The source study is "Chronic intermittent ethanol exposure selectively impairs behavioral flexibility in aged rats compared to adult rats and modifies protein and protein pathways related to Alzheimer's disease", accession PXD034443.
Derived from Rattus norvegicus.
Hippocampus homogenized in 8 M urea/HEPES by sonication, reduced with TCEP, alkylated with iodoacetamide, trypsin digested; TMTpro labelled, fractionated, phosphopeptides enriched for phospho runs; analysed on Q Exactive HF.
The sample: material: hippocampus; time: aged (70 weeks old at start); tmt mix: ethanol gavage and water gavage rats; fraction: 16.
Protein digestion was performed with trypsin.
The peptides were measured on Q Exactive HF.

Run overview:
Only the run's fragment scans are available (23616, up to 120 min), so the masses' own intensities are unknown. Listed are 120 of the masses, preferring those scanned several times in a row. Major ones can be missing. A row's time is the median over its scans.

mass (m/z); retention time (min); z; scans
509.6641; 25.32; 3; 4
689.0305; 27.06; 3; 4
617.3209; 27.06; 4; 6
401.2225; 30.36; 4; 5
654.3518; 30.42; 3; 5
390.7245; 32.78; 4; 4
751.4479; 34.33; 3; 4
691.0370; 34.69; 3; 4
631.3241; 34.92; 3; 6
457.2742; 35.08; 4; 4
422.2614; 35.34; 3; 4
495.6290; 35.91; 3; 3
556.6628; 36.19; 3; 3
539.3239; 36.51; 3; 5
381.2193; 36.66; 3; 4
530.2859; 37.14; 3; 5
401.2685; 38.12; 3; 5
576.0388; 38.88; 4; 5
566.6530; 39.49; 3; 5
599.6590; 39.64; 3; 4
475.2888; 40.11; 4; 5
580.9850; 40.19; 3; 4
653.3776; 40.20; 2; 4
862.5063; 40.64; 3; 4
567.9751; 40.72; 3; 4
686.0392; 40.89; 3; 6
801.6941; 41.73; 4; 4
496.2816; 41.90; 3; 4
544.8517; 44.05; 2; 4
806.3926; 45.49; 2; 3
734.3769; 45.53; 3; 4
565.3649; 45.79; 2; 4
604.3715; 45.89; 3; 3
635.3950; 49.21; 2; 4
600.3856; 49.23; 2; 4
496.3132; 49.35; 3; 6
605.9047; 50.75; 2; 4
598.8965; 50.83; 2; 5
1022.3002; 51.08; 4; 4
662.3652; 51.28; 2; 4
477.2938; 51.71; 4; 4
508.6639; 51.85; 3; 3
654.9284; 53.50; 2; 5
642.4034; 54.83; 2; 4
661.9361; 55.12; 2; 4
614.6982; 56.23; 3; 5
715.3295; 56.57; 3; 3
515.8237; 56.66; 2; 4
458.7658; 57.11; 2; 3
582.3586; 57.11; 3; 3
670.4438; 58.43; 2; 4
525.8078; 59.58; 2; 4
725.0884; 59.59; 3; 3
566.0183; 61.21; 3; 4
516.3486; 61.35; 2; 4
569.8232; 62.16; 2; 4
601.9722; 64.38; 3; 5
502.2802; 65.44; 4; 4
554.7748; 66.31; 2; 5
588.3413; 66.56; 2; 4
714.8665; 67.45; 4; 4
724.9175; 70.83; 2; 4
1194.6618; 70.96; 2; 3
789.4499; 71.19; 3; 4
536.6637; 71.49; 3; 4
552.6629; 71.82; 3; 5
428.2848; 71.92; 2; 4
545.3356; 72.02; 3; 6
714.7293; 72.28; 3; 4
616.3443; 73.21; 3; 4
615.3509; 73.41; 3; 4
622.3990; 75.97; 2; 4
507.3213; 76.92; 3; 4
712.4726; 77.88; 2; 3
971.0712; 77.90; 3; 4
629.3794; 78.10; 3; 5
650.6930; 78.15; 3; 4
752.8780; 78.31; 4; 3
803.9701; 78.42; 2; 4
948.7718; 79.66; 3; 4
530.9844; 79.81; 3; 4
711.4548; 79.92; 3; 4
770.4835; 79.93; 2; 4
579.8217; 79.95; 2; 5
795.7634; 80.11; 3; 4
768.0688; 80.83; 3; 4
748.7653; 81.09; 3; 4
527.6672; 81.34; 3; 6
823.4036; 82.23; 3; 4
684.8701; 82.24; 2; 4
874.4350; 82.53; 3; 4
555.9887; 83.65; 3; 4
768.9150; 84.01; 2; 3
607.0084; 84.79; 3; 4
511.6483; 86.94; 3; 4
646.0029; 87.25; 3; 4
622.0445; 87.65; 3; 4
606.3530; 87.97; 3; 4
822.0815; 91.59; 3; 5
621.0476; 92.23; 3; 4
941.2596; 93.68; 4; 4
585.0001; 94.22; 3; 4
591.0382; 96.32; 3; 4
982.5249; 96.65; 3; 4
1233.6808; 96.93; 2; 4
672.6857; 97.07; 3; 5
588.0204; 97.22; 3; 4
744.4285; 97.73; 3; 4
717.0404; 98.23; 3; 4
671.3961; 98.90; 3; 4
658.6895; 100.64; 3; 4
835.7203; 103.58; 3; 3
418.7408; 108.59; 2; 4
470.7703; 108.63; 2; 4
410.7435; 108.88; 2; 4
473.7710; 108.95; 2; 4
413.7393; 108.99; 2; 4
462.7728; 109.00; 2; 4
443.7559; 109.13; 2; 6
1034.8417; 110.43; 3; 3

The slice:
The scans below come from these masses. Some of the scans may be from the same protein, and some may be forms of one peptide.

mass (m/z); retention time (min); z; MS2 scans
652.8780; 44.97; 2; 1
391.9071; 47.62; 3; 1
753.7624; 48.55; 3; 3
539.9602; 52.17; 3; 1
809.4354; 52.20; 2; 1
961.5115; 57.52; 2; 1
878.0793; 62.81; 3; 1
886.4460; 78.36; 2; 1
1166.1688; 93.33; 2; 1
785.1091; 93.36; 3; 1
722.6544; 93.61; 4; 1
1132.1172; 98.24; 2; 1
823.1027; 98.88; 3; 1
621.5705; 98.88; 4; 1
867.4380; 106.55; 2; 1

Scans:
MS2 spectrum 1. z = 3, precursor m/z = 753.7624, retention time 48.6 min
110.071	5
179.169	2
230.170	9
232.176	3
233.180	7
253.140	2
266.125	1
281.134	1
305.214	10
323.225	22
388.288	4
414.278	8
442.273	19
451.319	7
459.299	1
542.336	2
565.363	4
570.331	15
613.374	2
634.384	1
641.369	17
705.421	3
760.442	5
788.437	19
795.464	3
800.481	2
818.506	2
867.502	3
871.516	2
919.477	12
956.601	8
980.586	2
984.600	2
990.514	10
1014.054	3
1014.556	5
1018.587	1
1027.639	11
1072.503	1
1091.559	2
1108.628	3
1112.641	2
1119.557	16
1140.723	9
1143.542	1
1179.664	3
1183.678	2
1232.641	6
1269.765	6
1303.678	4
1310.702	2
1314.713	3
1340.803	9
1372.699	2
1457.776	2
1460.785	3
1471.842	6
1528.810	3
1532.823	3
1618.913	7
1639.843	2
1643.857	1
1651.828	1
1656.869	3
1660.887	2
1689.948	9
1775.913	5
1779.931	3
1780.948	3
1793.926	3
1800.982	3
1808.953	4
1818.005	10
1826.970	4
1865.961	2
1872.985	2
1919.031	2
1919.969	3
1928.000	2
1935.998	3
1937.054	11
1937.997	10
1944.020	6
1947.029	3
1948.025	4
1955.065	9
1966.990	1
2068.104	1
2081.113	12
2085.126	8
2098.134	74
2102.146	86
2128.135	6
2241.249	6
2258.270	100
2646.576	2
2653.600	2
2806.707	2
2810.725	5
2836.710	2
Candidate peptides: unidentified

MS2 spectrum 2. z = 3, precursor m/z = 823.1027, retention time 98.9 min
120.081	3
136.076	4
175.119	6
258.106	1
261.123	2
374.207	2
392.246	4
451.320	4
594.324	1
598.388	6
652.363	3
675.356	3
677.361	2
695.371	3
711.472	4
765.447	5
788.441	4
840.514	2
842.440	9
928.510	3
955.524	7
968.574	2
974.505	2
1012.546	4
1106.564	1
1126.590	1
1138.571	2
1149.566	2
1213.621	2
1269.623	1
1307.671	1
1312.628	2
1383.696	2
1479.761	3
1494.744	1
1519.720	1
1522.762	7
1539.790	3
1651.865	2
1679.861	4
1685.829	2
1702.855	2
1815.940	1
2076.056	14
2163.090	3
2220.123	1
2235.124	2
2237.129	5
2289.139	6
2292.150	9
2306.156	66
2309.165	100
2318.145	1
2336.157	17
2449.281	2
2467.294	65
Candidate peptides: unassigned

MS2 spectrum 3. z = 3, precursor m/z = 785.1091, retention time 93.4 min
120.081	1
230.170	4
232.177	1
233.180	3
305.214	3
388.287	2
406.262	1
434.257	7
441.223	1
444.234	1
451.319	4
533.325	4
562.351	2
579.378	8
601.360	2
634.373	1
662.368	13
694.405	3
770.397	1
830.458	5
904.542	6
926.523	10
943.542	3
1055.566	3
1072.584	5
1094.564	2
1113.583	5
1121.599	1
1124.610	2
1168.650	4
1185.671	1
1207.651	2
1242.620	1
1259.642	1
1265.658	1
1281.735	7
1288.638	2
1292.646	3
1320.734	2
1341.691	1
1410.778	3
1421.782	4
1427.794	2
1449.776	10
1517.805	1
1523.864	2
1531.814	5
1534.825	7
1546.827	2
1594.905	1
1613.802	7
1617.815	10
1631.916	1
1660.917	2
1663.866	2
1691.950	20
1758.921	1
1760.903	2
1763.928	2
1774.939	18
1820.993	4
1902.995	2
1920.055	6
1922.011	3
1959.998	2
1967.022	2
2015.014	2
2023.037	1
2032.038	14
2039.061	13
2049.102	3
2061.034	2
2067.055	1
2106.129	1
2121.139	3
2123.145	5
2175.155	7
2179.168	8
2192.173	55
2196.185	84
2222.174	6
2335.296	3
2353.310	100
Candidate peptides:
1. (tmtpro)-EVEPALELLEPIDQK(tmtpro), carrying a sodium ion in place of a proton (+21.982 Da) at an undetermined site [0.90]
Source protein: Rab GDP dissociation inhibitor alpha (Gdi1, P50398)
Fragment matches:
451.319	y1
579.378	y2
694.405	y3
904.542	y5
1055.566	y6
1168.650	y7
1281.735	y8
1410.778	y9
1523.864	y10
1594.905	y11
1691.950	y12
1820.993	y13
1920.055	y14
434.257	b1
533.325	b2
662.368	b3
830.458	b5
943.542	b6
1072.584	b7
1185.671	b8
1449.776	b10
1546.827	b11
1774.939	b13
1902.995	b14
562.351	y2-NH3
406.262	a1
634.373	a3
1421.782	a10
2353.310	parent
305.214	whole tag

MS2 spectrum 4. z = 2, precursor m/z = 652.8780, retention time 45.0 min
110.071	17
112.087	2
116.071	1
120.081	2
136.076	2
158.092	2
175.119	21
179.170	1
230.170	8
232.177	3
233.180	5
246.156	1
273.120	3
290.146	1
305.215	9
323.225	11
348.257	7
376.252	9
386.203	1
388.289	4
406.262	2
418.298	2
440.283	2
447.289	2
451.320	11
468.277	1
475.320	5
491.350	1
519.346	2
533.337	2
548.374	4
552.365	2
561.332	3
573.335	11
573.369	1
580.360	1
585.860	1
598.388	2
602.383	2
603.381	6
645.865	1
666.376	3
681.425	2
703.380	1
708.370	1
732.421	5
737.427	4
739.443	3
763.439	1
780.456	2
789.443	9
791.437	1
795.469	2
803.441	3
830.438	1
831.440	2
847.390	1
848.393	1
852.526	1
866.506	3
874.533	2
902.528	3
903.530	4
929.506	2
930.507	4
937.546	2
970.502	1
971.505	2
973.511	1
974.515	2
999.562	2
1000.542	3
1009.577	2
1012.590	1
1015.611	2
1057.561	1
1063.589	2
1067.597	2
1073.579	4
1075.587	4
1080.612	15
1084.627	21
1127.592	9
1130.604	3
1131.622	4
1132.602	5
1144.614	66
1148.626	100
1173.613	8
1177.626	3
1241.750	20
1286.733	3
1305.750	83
Candidate peptides:
1. (tmtpro)-AVQEGLIDR [0.90]
Source protein: Microtubule-actin crosslinking factor 1 (Macf1, A0A8I6AP57)
Fragment matches:
175.119	y1
290.146	y2
573.335	y5
830.438	y7
929.506	y8
376.252	b1
475.320	b2
603.381	b3
732.421	b4
789.443	b5
902.528	b6
1015.611	b7
158.092	y1-NH3
273.120	y2-NH3
386.203	y3-NH3
348.257	a1
874.533	a6
112.087	Imm-R-NH3
305.215	whole tag

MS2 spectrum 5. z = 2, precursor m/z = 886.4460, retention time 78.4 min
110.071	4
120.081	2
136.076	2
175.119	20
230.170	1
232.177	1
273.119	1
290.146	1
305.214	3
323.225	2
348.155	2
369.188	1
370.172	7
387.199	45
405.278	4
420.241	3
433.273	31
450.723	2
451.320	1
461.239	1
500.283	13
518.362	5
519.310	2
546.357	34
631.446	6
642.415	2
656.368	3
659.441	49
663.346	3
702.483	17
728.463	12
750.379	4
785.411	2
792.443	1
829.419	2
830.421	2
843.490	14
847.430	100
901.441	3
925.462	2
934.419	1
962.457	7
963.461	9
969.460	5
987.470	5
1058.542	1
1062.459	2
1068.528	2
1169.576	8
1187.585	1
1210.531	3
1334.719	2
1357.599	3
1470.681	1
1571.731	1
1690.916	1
Candidate peptides:
1. (tmtpro)-QLIC(triox)DPSYIPDR [0.90]
Source protein: Rab GDP dissociation inhibitor alpha (Gdi1, P50398)
Fragment matches:
175.119	y1
290.146	y2
387.199	y3
500.283	y4
663.346	y5
750.379	y6
847.430	y7
962.457	y8
433.273	b1
546.357	b2
659.441	b3
925.462	b5
273.119	y2-NH3
369.188	y3-H2O
370.172	y3-NH3
829.419	y7-H2O
642.415	b3-NH3
405.278	a1
518.362	a2
631.446	a3
348.155	internal-PSY
461.239	internal-PSYI
136.076	Imm-Y
305.214	whole tag
830.421	y7-H2O isotope

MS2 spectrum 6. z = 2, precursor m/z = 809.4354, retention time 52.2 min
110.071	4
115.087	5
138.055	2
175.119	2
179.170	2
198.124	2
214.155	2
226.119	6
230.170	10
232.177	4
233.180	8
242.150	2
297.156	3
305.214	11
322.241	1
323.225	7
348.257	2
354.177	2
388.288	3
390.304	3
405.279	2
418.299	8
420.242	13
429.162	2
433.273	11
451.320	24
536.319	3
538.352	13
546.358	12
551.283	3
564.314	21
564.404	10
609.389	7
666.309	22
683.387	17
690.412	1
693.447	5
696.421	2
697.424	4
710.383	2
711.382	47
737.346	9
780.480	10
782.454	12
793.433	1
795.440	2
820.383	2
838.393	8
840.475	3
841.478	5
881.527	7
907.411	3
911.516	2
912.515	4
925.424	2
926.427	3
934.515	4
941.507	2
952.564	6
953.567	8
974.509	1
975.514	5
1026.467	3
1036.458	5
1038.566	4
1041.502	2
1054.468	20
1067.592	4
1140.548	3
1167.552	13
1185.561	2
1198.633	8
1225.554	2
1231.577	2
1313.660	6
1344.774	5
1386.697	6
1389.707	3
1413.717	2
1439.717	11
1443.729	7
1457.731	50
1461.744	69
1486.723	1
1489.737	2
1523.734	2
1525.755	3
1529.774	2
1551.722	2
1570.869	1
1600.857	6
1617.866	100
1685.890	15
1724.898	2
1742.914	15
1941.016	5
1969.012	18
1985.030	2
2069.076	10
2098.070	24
Candidate peptides:
1. (tmtpro)-DMDATSELK(tmtpro) [0.99]
Source protein: ER membrane protein complex subunit 5 (Mmgt1, B5DF51)
Fragment matches:
451.320	y1
564.404	y2
693.447	y3
780.480	y4
881.527	y5
952.564	y6
1067.592	y7
1198.633	y8
420.242	b1
551.283	b2
666.309	b3
737.346	b4
838.393	b5
925.424	b6
1054.468	b7
1167.552	b8
820.383	b5-H2O
907.411	b6-H2O
1036.458	b7-H2O
1026.467	a7
1617.866	parent
305.214	whole tag
926.427	b6 isotope

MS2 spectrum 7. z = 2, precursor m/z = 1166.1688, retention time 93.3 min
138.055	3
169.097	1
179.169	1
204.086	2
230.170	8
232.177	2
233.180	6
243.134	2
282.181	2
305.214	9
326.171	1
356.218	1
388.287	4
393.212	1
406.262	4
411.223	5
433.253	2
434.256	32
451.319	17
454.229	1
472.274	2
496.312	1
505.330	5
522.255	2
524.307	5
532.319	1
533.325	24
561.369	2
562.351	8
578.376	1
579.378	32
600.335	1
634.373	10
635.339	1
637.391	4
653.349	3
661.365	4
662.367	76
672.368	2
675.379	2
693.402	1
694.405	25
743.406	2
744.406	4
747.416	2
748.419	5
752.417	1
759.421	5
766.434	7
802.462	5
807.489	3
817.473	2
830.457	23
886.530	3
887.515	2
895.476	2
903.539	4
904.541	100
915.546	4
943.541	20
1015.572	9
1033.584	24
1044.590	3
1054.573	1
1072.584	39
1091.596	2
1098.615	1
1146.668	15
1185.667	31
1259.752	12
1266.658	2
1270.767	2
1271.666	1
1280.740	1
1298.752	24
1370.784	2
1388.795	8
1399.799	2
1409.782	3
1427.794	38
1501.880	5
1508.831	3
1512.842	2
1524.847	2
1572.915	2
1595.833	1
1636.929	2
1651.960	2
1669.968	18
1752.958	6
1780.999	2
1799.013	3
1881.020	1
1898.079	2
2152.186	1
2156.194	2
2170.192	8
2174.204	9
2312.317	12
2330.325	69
Relative to scan 3, this peptide measures about 21.98 Da lighter. The peaks in common include scan 3's b5, b6, b7, b8, y1, y2, y3 and y5. Moved by the same mass: scan 3's b10 to 1427.794, b11 to 1524.847, b13 to 1752.958, b14 to 1881.020, y6 to 1033.584.
Candidate peptides:
1. (tmtpro)-EVEPALELLEPIDQK(tmtpro) [0.99]
Source protein: Rab GDP dissociation inhibitor alpha (Gdi1, P50398)
Fragment matches:
451.319	y1
579.378	y2
694.405	y3
807.489	y4
904.541	y5
1033.584	y6
1146.668	y7
1259.752	y8
1388.795	y9
1501.880	y10
1572.915	y11
1669.968	y12
1799.013	y13
1898.079	y14
434.256	b1
533.325	b2
662.367	b3
759.421	b4
830.457	b5
943.541	b6
1072.584	b7
1185.667	b8
1298.752	b9
1427.794	b10
1524.847	b11
1752.958	b13
1881.020	b14
561.369	y2-H2O
562.351	y2-NH3
886.530	y5-H2O
887.515	y5-NH3
1015.572	y6-H2O
1370.784	y9-H2O
1651.960	y12-H2O
1780.999	y13-H2O
1054.573	b7-H2O
1280.740	b9-H2O
1409.782	b10-H2O
406.262	a1
505.330	a2
634.373	a3
802.462	a5
915.546	a6
1044.590	a7
1399.799	a10
169.097	internal-PA
243.134	internal-LE
282.181	internal-PAL
326.171	internal-VEP
356.218	internal-LEL
411.223	internal-EPAL
454.229	internal-PIDQ
524.307	internal-PALEL
637.391	internal-PALELL
305.214	whole tag

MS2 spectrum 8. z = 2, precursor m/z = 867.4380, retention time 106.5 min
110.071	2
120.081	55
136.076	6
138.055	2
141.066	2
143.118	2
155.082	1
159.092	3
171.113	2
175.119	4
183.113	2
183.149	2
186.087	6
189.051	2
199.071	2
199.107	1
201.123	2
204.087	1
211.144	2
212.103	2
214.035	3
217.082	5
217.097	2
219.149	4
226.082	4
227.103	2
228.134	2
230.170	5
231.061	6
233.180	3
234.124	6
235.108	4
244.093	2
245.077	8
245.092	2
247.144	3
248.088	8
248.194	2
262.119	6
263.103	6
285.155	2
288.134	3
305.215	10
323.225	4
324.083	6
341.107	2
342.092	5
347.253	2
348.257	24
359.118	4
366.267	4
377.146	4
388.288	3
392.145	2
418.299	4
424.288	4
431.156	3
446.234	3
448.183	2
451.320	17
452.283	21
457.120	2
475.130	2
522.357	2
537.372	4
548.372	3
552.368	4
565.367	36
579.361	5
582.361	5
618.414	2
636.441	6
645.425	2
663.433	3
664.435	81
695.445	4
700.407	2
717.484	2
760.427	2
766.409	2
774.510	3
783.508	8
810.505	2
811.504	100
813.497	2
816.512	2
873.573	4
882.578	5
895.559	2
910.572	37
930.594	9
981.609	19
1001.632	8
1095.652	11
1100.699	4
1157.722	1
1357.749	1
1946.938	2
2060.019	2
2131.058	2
Candidate peptides:
1. (tmtpro)-FLVFVANFDEND [0.99]
Source protein: Rab GDP dissociation inhibitor alpha (Gdi1, P50398)
Fragment matches:
248.088	y2
452.283	b1
565.367	b2
664.435	b3
811.504	b4
910.572	b5
981.609	b6
1095.652	b7
1357.749	b9
231.061	y2-NH3
359.118	y3-H2O
475.130	y4-NH3
424.288	a1
537.372	a2
636.441	a3
783.508	a4
882.578	a5
143.118	internal-VA-CO
171.113	internal-VA
186.087	internal-AN
217.082	internal-DE-CO
219.149	internal-VF-CO
226.082	internal-EN-H2O
234.124	internal-NF-CO
235.108	internal-FD-CO
244.093	internal-EN
245.077	internal-DE
247.144	internal-VF
262.119	internal-NF
263.103	internal-FD
285.155	internal-VAN
377.146	internal-NFD
392.145	internal-FDE
448.183	internal-ANFD
120.081	Imm-F
305.215	whole tag

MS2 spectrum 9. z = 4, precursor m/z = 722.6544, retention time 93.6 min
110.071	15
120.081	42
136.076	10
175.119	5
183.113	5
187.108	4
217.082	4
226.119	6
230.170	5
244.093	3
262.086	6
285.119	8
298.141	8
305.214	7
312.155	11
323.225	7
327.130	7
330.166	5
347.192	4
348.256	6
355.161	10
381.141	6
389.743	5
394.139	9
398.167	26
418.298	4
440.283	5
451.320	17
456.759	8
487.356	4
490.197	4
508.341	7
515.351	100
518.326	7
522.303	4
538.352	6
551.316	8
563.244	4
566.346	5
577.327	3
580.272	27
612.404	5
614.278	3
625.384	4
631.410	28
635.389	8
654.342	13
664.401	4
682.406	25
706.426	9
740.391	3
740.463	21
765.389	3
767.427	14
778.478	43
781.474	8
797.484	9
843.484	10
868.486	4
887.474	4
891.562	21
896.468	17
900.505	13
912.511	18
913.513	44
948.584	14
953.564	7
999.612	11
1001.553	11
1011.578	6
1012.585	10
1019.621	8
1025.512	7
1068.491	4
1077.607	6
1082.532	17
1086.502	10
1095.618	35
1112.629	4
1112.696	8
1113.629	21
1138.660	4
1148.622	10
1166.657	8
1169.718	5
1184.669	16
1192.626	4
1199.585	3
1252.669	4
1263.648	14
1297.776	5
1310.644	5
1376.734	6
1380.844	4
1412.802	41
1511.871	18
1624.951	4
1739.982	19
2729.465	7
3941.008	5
Candidate peptides:
1. (tmtpro)-K(tmtpro)FDLGQDVIDFTGHALALYR [0.99]
Source protein: Rab GDP dissociation inhibitor alpha (Gdi1, P50398)
Fragment matches:
175.119	y1
522.303	y4
635.389	y5
706.426	y6
843.484	y7
900.505	y8
1001.553	y9
1148.622	y10
1263.648	y11
1376.734	y12
999.612	b3
1112.696	b4
1169.718	b5
1297.776	b6
1412.802	b7
1511.871	b8
1624.951	b9
1739.982	b10
110.071	Imm-H
120.081	Imm-F
136.076	Imm-Y
305.214	whole tag

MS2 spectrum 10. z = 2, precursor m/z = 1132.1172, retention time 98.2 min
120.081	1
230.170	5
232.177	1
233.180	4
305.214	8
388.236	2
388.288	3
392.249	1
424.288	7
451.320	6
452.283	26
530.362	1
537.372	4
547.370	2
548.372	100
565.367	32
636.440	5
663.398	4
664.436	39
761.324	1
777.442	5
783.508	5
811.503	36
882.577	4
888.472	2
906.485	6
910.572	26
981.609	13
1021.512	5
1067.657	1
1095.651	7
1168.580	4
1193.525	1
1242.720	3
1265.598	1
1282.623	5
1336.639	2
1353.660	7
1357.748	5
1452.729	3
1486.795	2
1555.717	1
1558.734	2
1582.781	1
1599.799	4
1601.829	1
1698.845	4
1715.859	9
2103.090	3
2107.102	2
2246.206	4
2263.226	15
Against scan 8, this peptide measures about 529.36 Da heavier. The peaks in common include that scan's b1, b2, b3, b4, b5, b6, b7 and b9. Shifted by that mass: that scan's y2 to 777.442 (y4 here).
Candidate peptides:
1. (tmtpro)-FLVFVANFDENDPK(tmtpro) [0.99]
Source protein: Rab GDP dissociation inhibitor alpha (Gdi1, P50398)
Fragment matches:
451.320	y1
548.372	y2
663.398	y3
777.442	y4
906.485	y5
1021.512	y6
1168.580	y7
1282.623	y8
1353.660	y9
1452.729	y10
1599.799	y11
452.283	b1
565.367	b2
664.436	b3
811.503	b4
910.572	b5
981.609	b6
1095.651	b7
1242.720	b8
1357.748	b9
1486.795	b10
1715.859	b12
530.362	y2-H2O
888.472	y5-H2O
1265.598	y8-NH3
1336.639	y9-NH3
1582.781	y11-NH3
424.288	a1
537.372	a2
636.440	a3
783.508	a4
882.577	a5
1067.657	a7
2263.226	parent
120.081	Imm-F
305.214	whole tag

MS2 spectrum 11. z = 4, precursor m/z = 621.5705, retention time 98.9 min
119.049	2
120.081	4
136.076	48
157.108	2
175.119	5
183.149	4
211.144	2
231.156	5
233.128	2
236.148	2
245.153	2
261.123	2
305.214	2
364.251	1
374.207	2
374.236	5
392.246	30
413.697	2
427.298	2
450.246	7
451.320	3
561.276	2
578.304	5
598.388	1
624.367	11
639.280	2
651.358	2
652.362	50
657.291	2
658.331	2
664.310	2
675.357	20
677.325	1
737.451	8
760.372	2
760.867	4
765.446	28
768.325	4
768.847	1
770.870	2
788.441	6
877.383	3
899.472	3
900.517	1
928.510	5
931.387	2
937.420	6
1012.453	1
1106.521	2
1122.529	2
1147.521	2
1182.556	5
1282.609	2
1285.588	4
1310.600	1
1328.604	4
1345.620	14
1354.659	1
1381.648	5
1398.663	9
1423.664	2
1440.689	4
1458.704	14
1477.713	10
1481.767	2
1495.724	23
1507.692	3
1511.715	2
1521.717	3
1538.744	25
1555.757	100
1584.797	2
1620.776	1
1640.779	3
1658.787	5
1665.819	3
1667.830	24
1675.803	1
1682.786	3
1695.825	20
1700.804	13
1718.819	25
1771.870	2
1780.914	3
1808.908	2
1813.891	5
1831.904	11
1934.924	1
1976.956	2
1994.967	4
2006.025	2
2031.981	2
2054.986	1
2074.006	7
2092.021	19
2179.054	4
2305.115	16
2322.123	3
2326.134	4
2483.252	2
Candidate peptides:
1. (tmtpro)-SPYLYPLYGLGELPQGFAR and a calcium ion in place of two protons (+37.947 Da), position not fixed by the fragments [0.90]
Source protein: Rab GDP dissociation inhibitor alpha (Gdi1, P50398) (or a close relative)
Fragment matches:
175.119	y1
450.246	y4
578.304	y5
675.357	y6
788.441	y7
1012.453	y9
1182.556	y11
1345.620	y12
1458.704	y13
1555.757	y14
1718.819	y15
1831.904	y16
1994.967	y17
2092.021	y18
392.246	b1
652.362	b3
765.446	b4
928.510	b5
1695.825	b12
1808.908	b13
157.108	y1-H2O
561.276	y5-NH3
658.331	y6-NH3
937.420	y8-H2O
1328.604	y12-NH3
664.310	y12-H2O^2
1440.689	y13-H2O
1538.744	y14-NH3
1700.804	y15-H2O
1813.891	y16-H2O
1976.956	y17-H2O
2074.006	b16-NH3
364.251	a1
624.367	a3
737.451	a4
900.517	a5
1667.830	a12
1780.914	a13
2483.252	parent
183.149	internal-PL-CO
211.144	internal-PL
233.128	internal-PY-CO
261.123	internal-PY
374.207	internal-PYL
120.081	Imm-F
136.076	Imm-Y
305.214	whole tag

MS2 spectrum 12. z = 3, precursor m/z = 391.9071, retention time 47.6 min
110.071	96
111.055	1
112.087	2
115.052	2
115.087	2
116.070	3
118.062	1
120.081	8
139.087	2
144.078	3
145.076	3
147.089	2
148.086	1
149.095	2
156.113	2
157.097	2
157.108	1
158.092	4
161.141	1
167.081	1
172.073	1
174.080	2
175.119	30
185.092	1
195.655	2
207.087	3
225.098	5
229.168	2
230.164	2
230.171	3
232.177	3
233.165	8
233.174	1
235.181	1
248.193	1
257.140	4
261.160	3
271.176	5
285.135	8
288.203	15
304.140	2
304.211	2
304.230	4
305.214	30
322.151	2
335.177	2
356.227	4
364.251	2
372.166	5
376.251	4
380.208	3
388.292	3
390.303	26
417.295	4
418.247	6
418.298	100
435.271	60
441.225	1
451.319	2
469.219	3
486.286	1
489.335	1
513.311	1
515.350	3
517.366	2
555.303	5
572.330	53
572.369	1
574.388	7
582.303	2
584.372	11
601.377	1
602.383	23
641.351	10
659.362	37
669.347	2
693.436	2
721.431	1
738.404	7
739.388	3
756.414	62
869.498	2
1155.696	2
Candidate peptides:
1. (tmtpro)-LPSHFLR [0.99]
Source protein: Large ribosomal subunit protein bL28m (Mrpl28, A0A8I6AFT9)
Fragment matches:
175.119	y1
288.203	y2
435.271	y3
572.330	y4
659.362	y5
756.414	y6
418.298	b1
515.350	b2
602.383	b3
157.108	y1-H2O
158.092	y1-NH3
271.176	y2-NH3
418.247	y3-NH3
555.303	y4-NH3
641.351	y5-H2O
738.404	y6-H2O
739.388	y6-NH3
584.372	b3-H2O
721.431	b4-H2O
390.303	a1
574.388	a3
157.097	internal-PS-CO
167.081	internal-PS-H2O
185.092	internal-PS
207.087	internal-SH-H2O
225.098	internal-SH
233.165	internal-FL-CO
257.140	internal-HF-CO
261.160	internal-FL
285.135	internal-HF
304.140	internal-PSH-H2O
322.151	internal-PSH
372.166	internal-SHF
469.219	internal-PSHF
582.303	internal-PSHFL
110.071	Imm-H
112.087	Imm-R-NH3
120.081	Imm-F
305.214	whole tag

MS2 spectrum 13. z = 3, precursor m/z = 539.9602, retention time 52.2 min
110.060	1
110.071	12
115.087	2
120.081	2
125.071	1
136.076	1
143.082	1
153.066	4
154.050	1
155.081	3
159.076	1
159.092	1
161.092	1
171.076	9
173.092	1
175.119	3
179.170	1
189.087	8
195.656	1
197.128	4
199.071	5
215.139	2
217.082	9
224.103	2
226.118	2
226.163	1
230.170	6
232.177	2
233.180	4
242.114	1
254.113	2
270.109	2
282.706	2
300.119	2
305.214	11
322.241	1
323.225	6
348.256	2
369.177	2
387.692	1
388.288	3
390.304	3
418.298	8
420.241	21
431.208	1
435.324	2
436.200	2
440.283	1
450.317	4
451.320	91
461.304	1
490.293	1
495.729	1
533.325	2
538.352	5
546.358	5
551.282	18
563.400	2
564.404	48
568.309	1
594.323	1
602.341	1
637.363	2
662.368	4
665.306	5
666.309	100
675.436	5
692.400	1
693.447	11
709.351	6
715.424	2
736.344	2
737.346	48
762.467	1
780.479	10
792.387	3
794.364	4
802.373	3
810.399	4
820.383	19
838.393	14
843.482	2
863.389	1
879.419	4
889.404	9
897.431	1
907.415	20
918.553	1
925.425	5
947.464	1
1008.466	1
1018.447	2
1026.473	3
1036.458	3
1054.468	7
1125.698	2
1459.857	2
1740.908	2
Same neutral mass as scan 6, in a different charge state and at about the same time. Shared peaks include scan 6's b4, b5, b6, b7, y1, y2, y3 and y4.
Candidate peptides:
1. (tmtpro)-DMDATSELK(tmtpro) [0.99]
Source protein: ER membrane protein complex subunit 5 (Mmgt1, B5DF51)
Fragment matches:
451.320	y1
226.163	y1^2
564.404	y2
282.706	y2^2
693.447	y3
780.479	y4
420.241	b1
551.282	b2
666.309	b3
737.346	b4
838.393	b5
925.425	b6
1054.468	b7
675.436	y3-H2O
762.467	y4-H2O
820.383	b5-H2O
907.415	b6-H2O
1036.458	b7-H2O
709.351	a4
810.399	a5
897.431	a6
1026.473	a7
155.081	internal-AT-H2O
161.092	internal-TS-CO
171.076	internal-TS-H2O
173.092	internal-AT
189.087	internal-TS
199.071	internal-SE-H2O
217.082	internal-SE
305.214	whole tag

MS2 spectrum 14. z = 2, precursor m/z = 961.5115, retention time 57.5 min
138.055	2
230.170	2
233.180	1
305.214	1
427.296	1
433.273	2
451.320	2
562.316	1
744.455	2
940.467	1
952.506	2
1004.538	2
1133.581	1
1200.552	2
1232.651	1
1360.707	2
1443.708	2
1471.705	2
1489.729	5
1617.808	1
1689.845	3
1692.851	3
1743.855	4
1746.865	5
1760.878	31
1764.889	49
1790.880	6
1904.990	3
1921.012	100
Candidate peptides:
1. (tmtpro)-QEQVEMESLAK(tmtpro) with a sodium ion in place of a proton (+21.982 Da) (unlocalised) [0.40]
Source protein: MICOS complex subunit MIC60 (Immt, A0A8I6A9C1), if the peptide is right
Fragment matches:
451.320	y1
1004.538	y6
1133.581	y7
1232.651	y8
1360.707	y9
433.273	b1
562.316	b2
1200.552	b7
1471.705	b10
1443.708	a10
952.506	parent-H2O^2
305.214	whole tag

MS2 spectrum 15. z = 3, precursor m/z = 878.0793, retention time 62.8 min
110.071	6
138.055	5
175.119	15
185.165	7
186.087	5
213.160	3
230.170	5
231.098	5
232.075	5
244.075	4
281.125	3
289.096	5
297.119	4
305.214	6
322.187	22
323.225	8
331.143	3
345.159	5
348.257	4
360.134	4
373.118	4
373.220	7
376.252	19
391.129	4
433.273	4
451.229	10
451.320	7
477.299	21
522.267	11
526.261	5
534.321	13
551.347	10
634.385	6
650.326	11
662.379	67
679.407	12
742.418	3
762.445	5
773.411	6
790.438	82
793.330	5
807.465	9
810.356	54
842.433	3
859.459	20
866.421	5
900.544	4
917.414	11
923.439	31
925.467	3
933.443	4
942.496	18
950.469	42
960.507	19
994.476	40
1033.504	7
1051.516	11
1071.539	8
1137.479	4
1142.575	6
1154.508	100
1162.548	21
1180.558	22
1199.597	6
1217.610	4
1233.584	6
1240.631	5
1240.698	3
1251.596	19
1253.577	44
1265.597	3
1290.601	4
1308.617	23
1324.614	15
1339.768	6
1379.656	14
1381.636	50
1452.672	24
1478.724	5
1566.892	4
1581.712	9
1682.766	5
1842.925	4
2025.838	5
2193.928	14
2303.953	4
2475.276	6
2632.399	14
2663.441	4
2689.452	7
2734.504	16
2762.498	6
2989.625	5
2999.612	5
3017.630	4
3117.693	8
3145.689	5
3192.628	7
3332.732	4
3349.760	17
Candidate peptides:
1. (tmtpro)-ATGQQC(cam)TEAGAVC(cam)AIC(cam)QAEFR [0.99]
Source protein: Uncharacterized protein RGD1560195_predicted (RGD1560195_predicted, A6J1L8)
Fragment matches:
175.119	y1
322.187	y2
451.229	y3
522.267	y4
650.326	y5
810.356	y6
923.439	y7
994.476	y8
1154.508	y9
1253.577	y10
1324.614	y11
1381.636	y12
1452.672	y13
1581.712	y14
1682.766	y15
376.252	b1
477.299	b2
534.321	b3
662.379	b4
790.438	b5
950.469	b6
1051.516	b7
1180.558	b8
1251.596	b9
1308.617	b10
1379.656	b11
1478.724	b12
793.330	y6-NH3
1137.479	y9-NH3
773.411	b5-NH3
933.443	b6-NH3
1033.504	b7-H2O
1162.548	b8-H2O
1233.584	b9-H2O
1290.601	b10-H2O
348.257	a1
634.385	a4
762.445	a5
186.087	internal-GQ
231.098	internal-TE
232.075	internal-C(cam)A
289.096	internal-QC(cam)
331.143	internal-AVC(cam)
345.159	internal-C(cam)AI
360.134	internal-C(cam)QA
373.118	internal-C(cam)TE-H2O
391.129	internal-C(cam)TE
305.214	whole tag

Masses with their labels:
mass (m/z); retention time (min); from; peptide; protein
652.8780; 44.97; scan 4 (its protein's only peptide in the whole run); (tmtpro)-AVQEGLIDR; Macf1 (rests on one peptide)
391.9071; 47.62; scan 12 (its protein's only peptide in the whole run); (tmtpro)-LPSHFLR; Mrpl28 (rests on one peptide)
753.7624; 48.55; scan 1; unknown; -
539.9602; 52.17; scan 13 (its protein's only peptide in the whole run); (tmtpro)-DMDATSELK(tmtpro); Mmgt1 (rests on one peptide)
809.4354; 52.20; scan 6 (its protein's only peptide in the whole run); (tmtpro)-DMDATSELK(tmtpro); Mmgt1 (rests on one peptide)
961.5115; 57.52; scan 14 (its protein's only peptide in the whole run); (tmtpro)-QEQVEMESLAK(tmtpro) with a sodium ion in place of a proton (+21.982 Da) (unlocalised) (only a guess); Immt, if the peptide is right (rests on one peptide)
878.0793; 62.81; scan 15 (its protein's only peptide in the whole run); (tmtpro)-ATGQQC(cam)TEAGAVC(cam)AIC(cam)QAEFR; Uncharacterized protein RGD1560195_predicted (A6J1L8) (rests on one peptide)
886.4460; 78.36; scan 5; (tmtpro)-QLIC(triox)DPSYIPDR; Gdi1
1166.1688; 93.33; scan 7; (tmtpro)-EVEPALELLEPIDQK(tmtpro); Gdi1
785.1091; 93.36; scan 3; (tmtpro)-EVEPALELLEPIDQK(tmtpro) plus a sodium ion in place of a proton (+21.982 Da), site not determined; Gdi1
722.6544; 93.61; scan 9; (tmtpro)-K(tmtpro)FDLGQDVIDFTGHALALYR; Gdi1
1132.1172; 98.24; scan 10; (tmtpro)-FLVFVANFDENDPK(tmtpro); Gdi1
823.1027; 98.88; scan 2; unknown; -
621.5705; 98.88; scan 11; (tmtpro)-SPYLYPLYGLGELPQGFAR and a calcium ion in place of two protons (+37.947 Da), position not fixed by the fragments; Gdi1 (or a close relative)
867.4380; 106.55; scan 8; (tmtpro)-FLVFVANFDEND; Gdi1

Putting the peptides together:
- Scans 3, 5, 7, 8, 9, 10 and 11: 6 peptides of Rab GDP dissociation inhibitor alpha (Gdi1, P50398). These scans cover residues 143-156, 174-193, 222-240, 279-290 and 365-379 of its 447 residues. 1 of the peptides could also come from a close relative.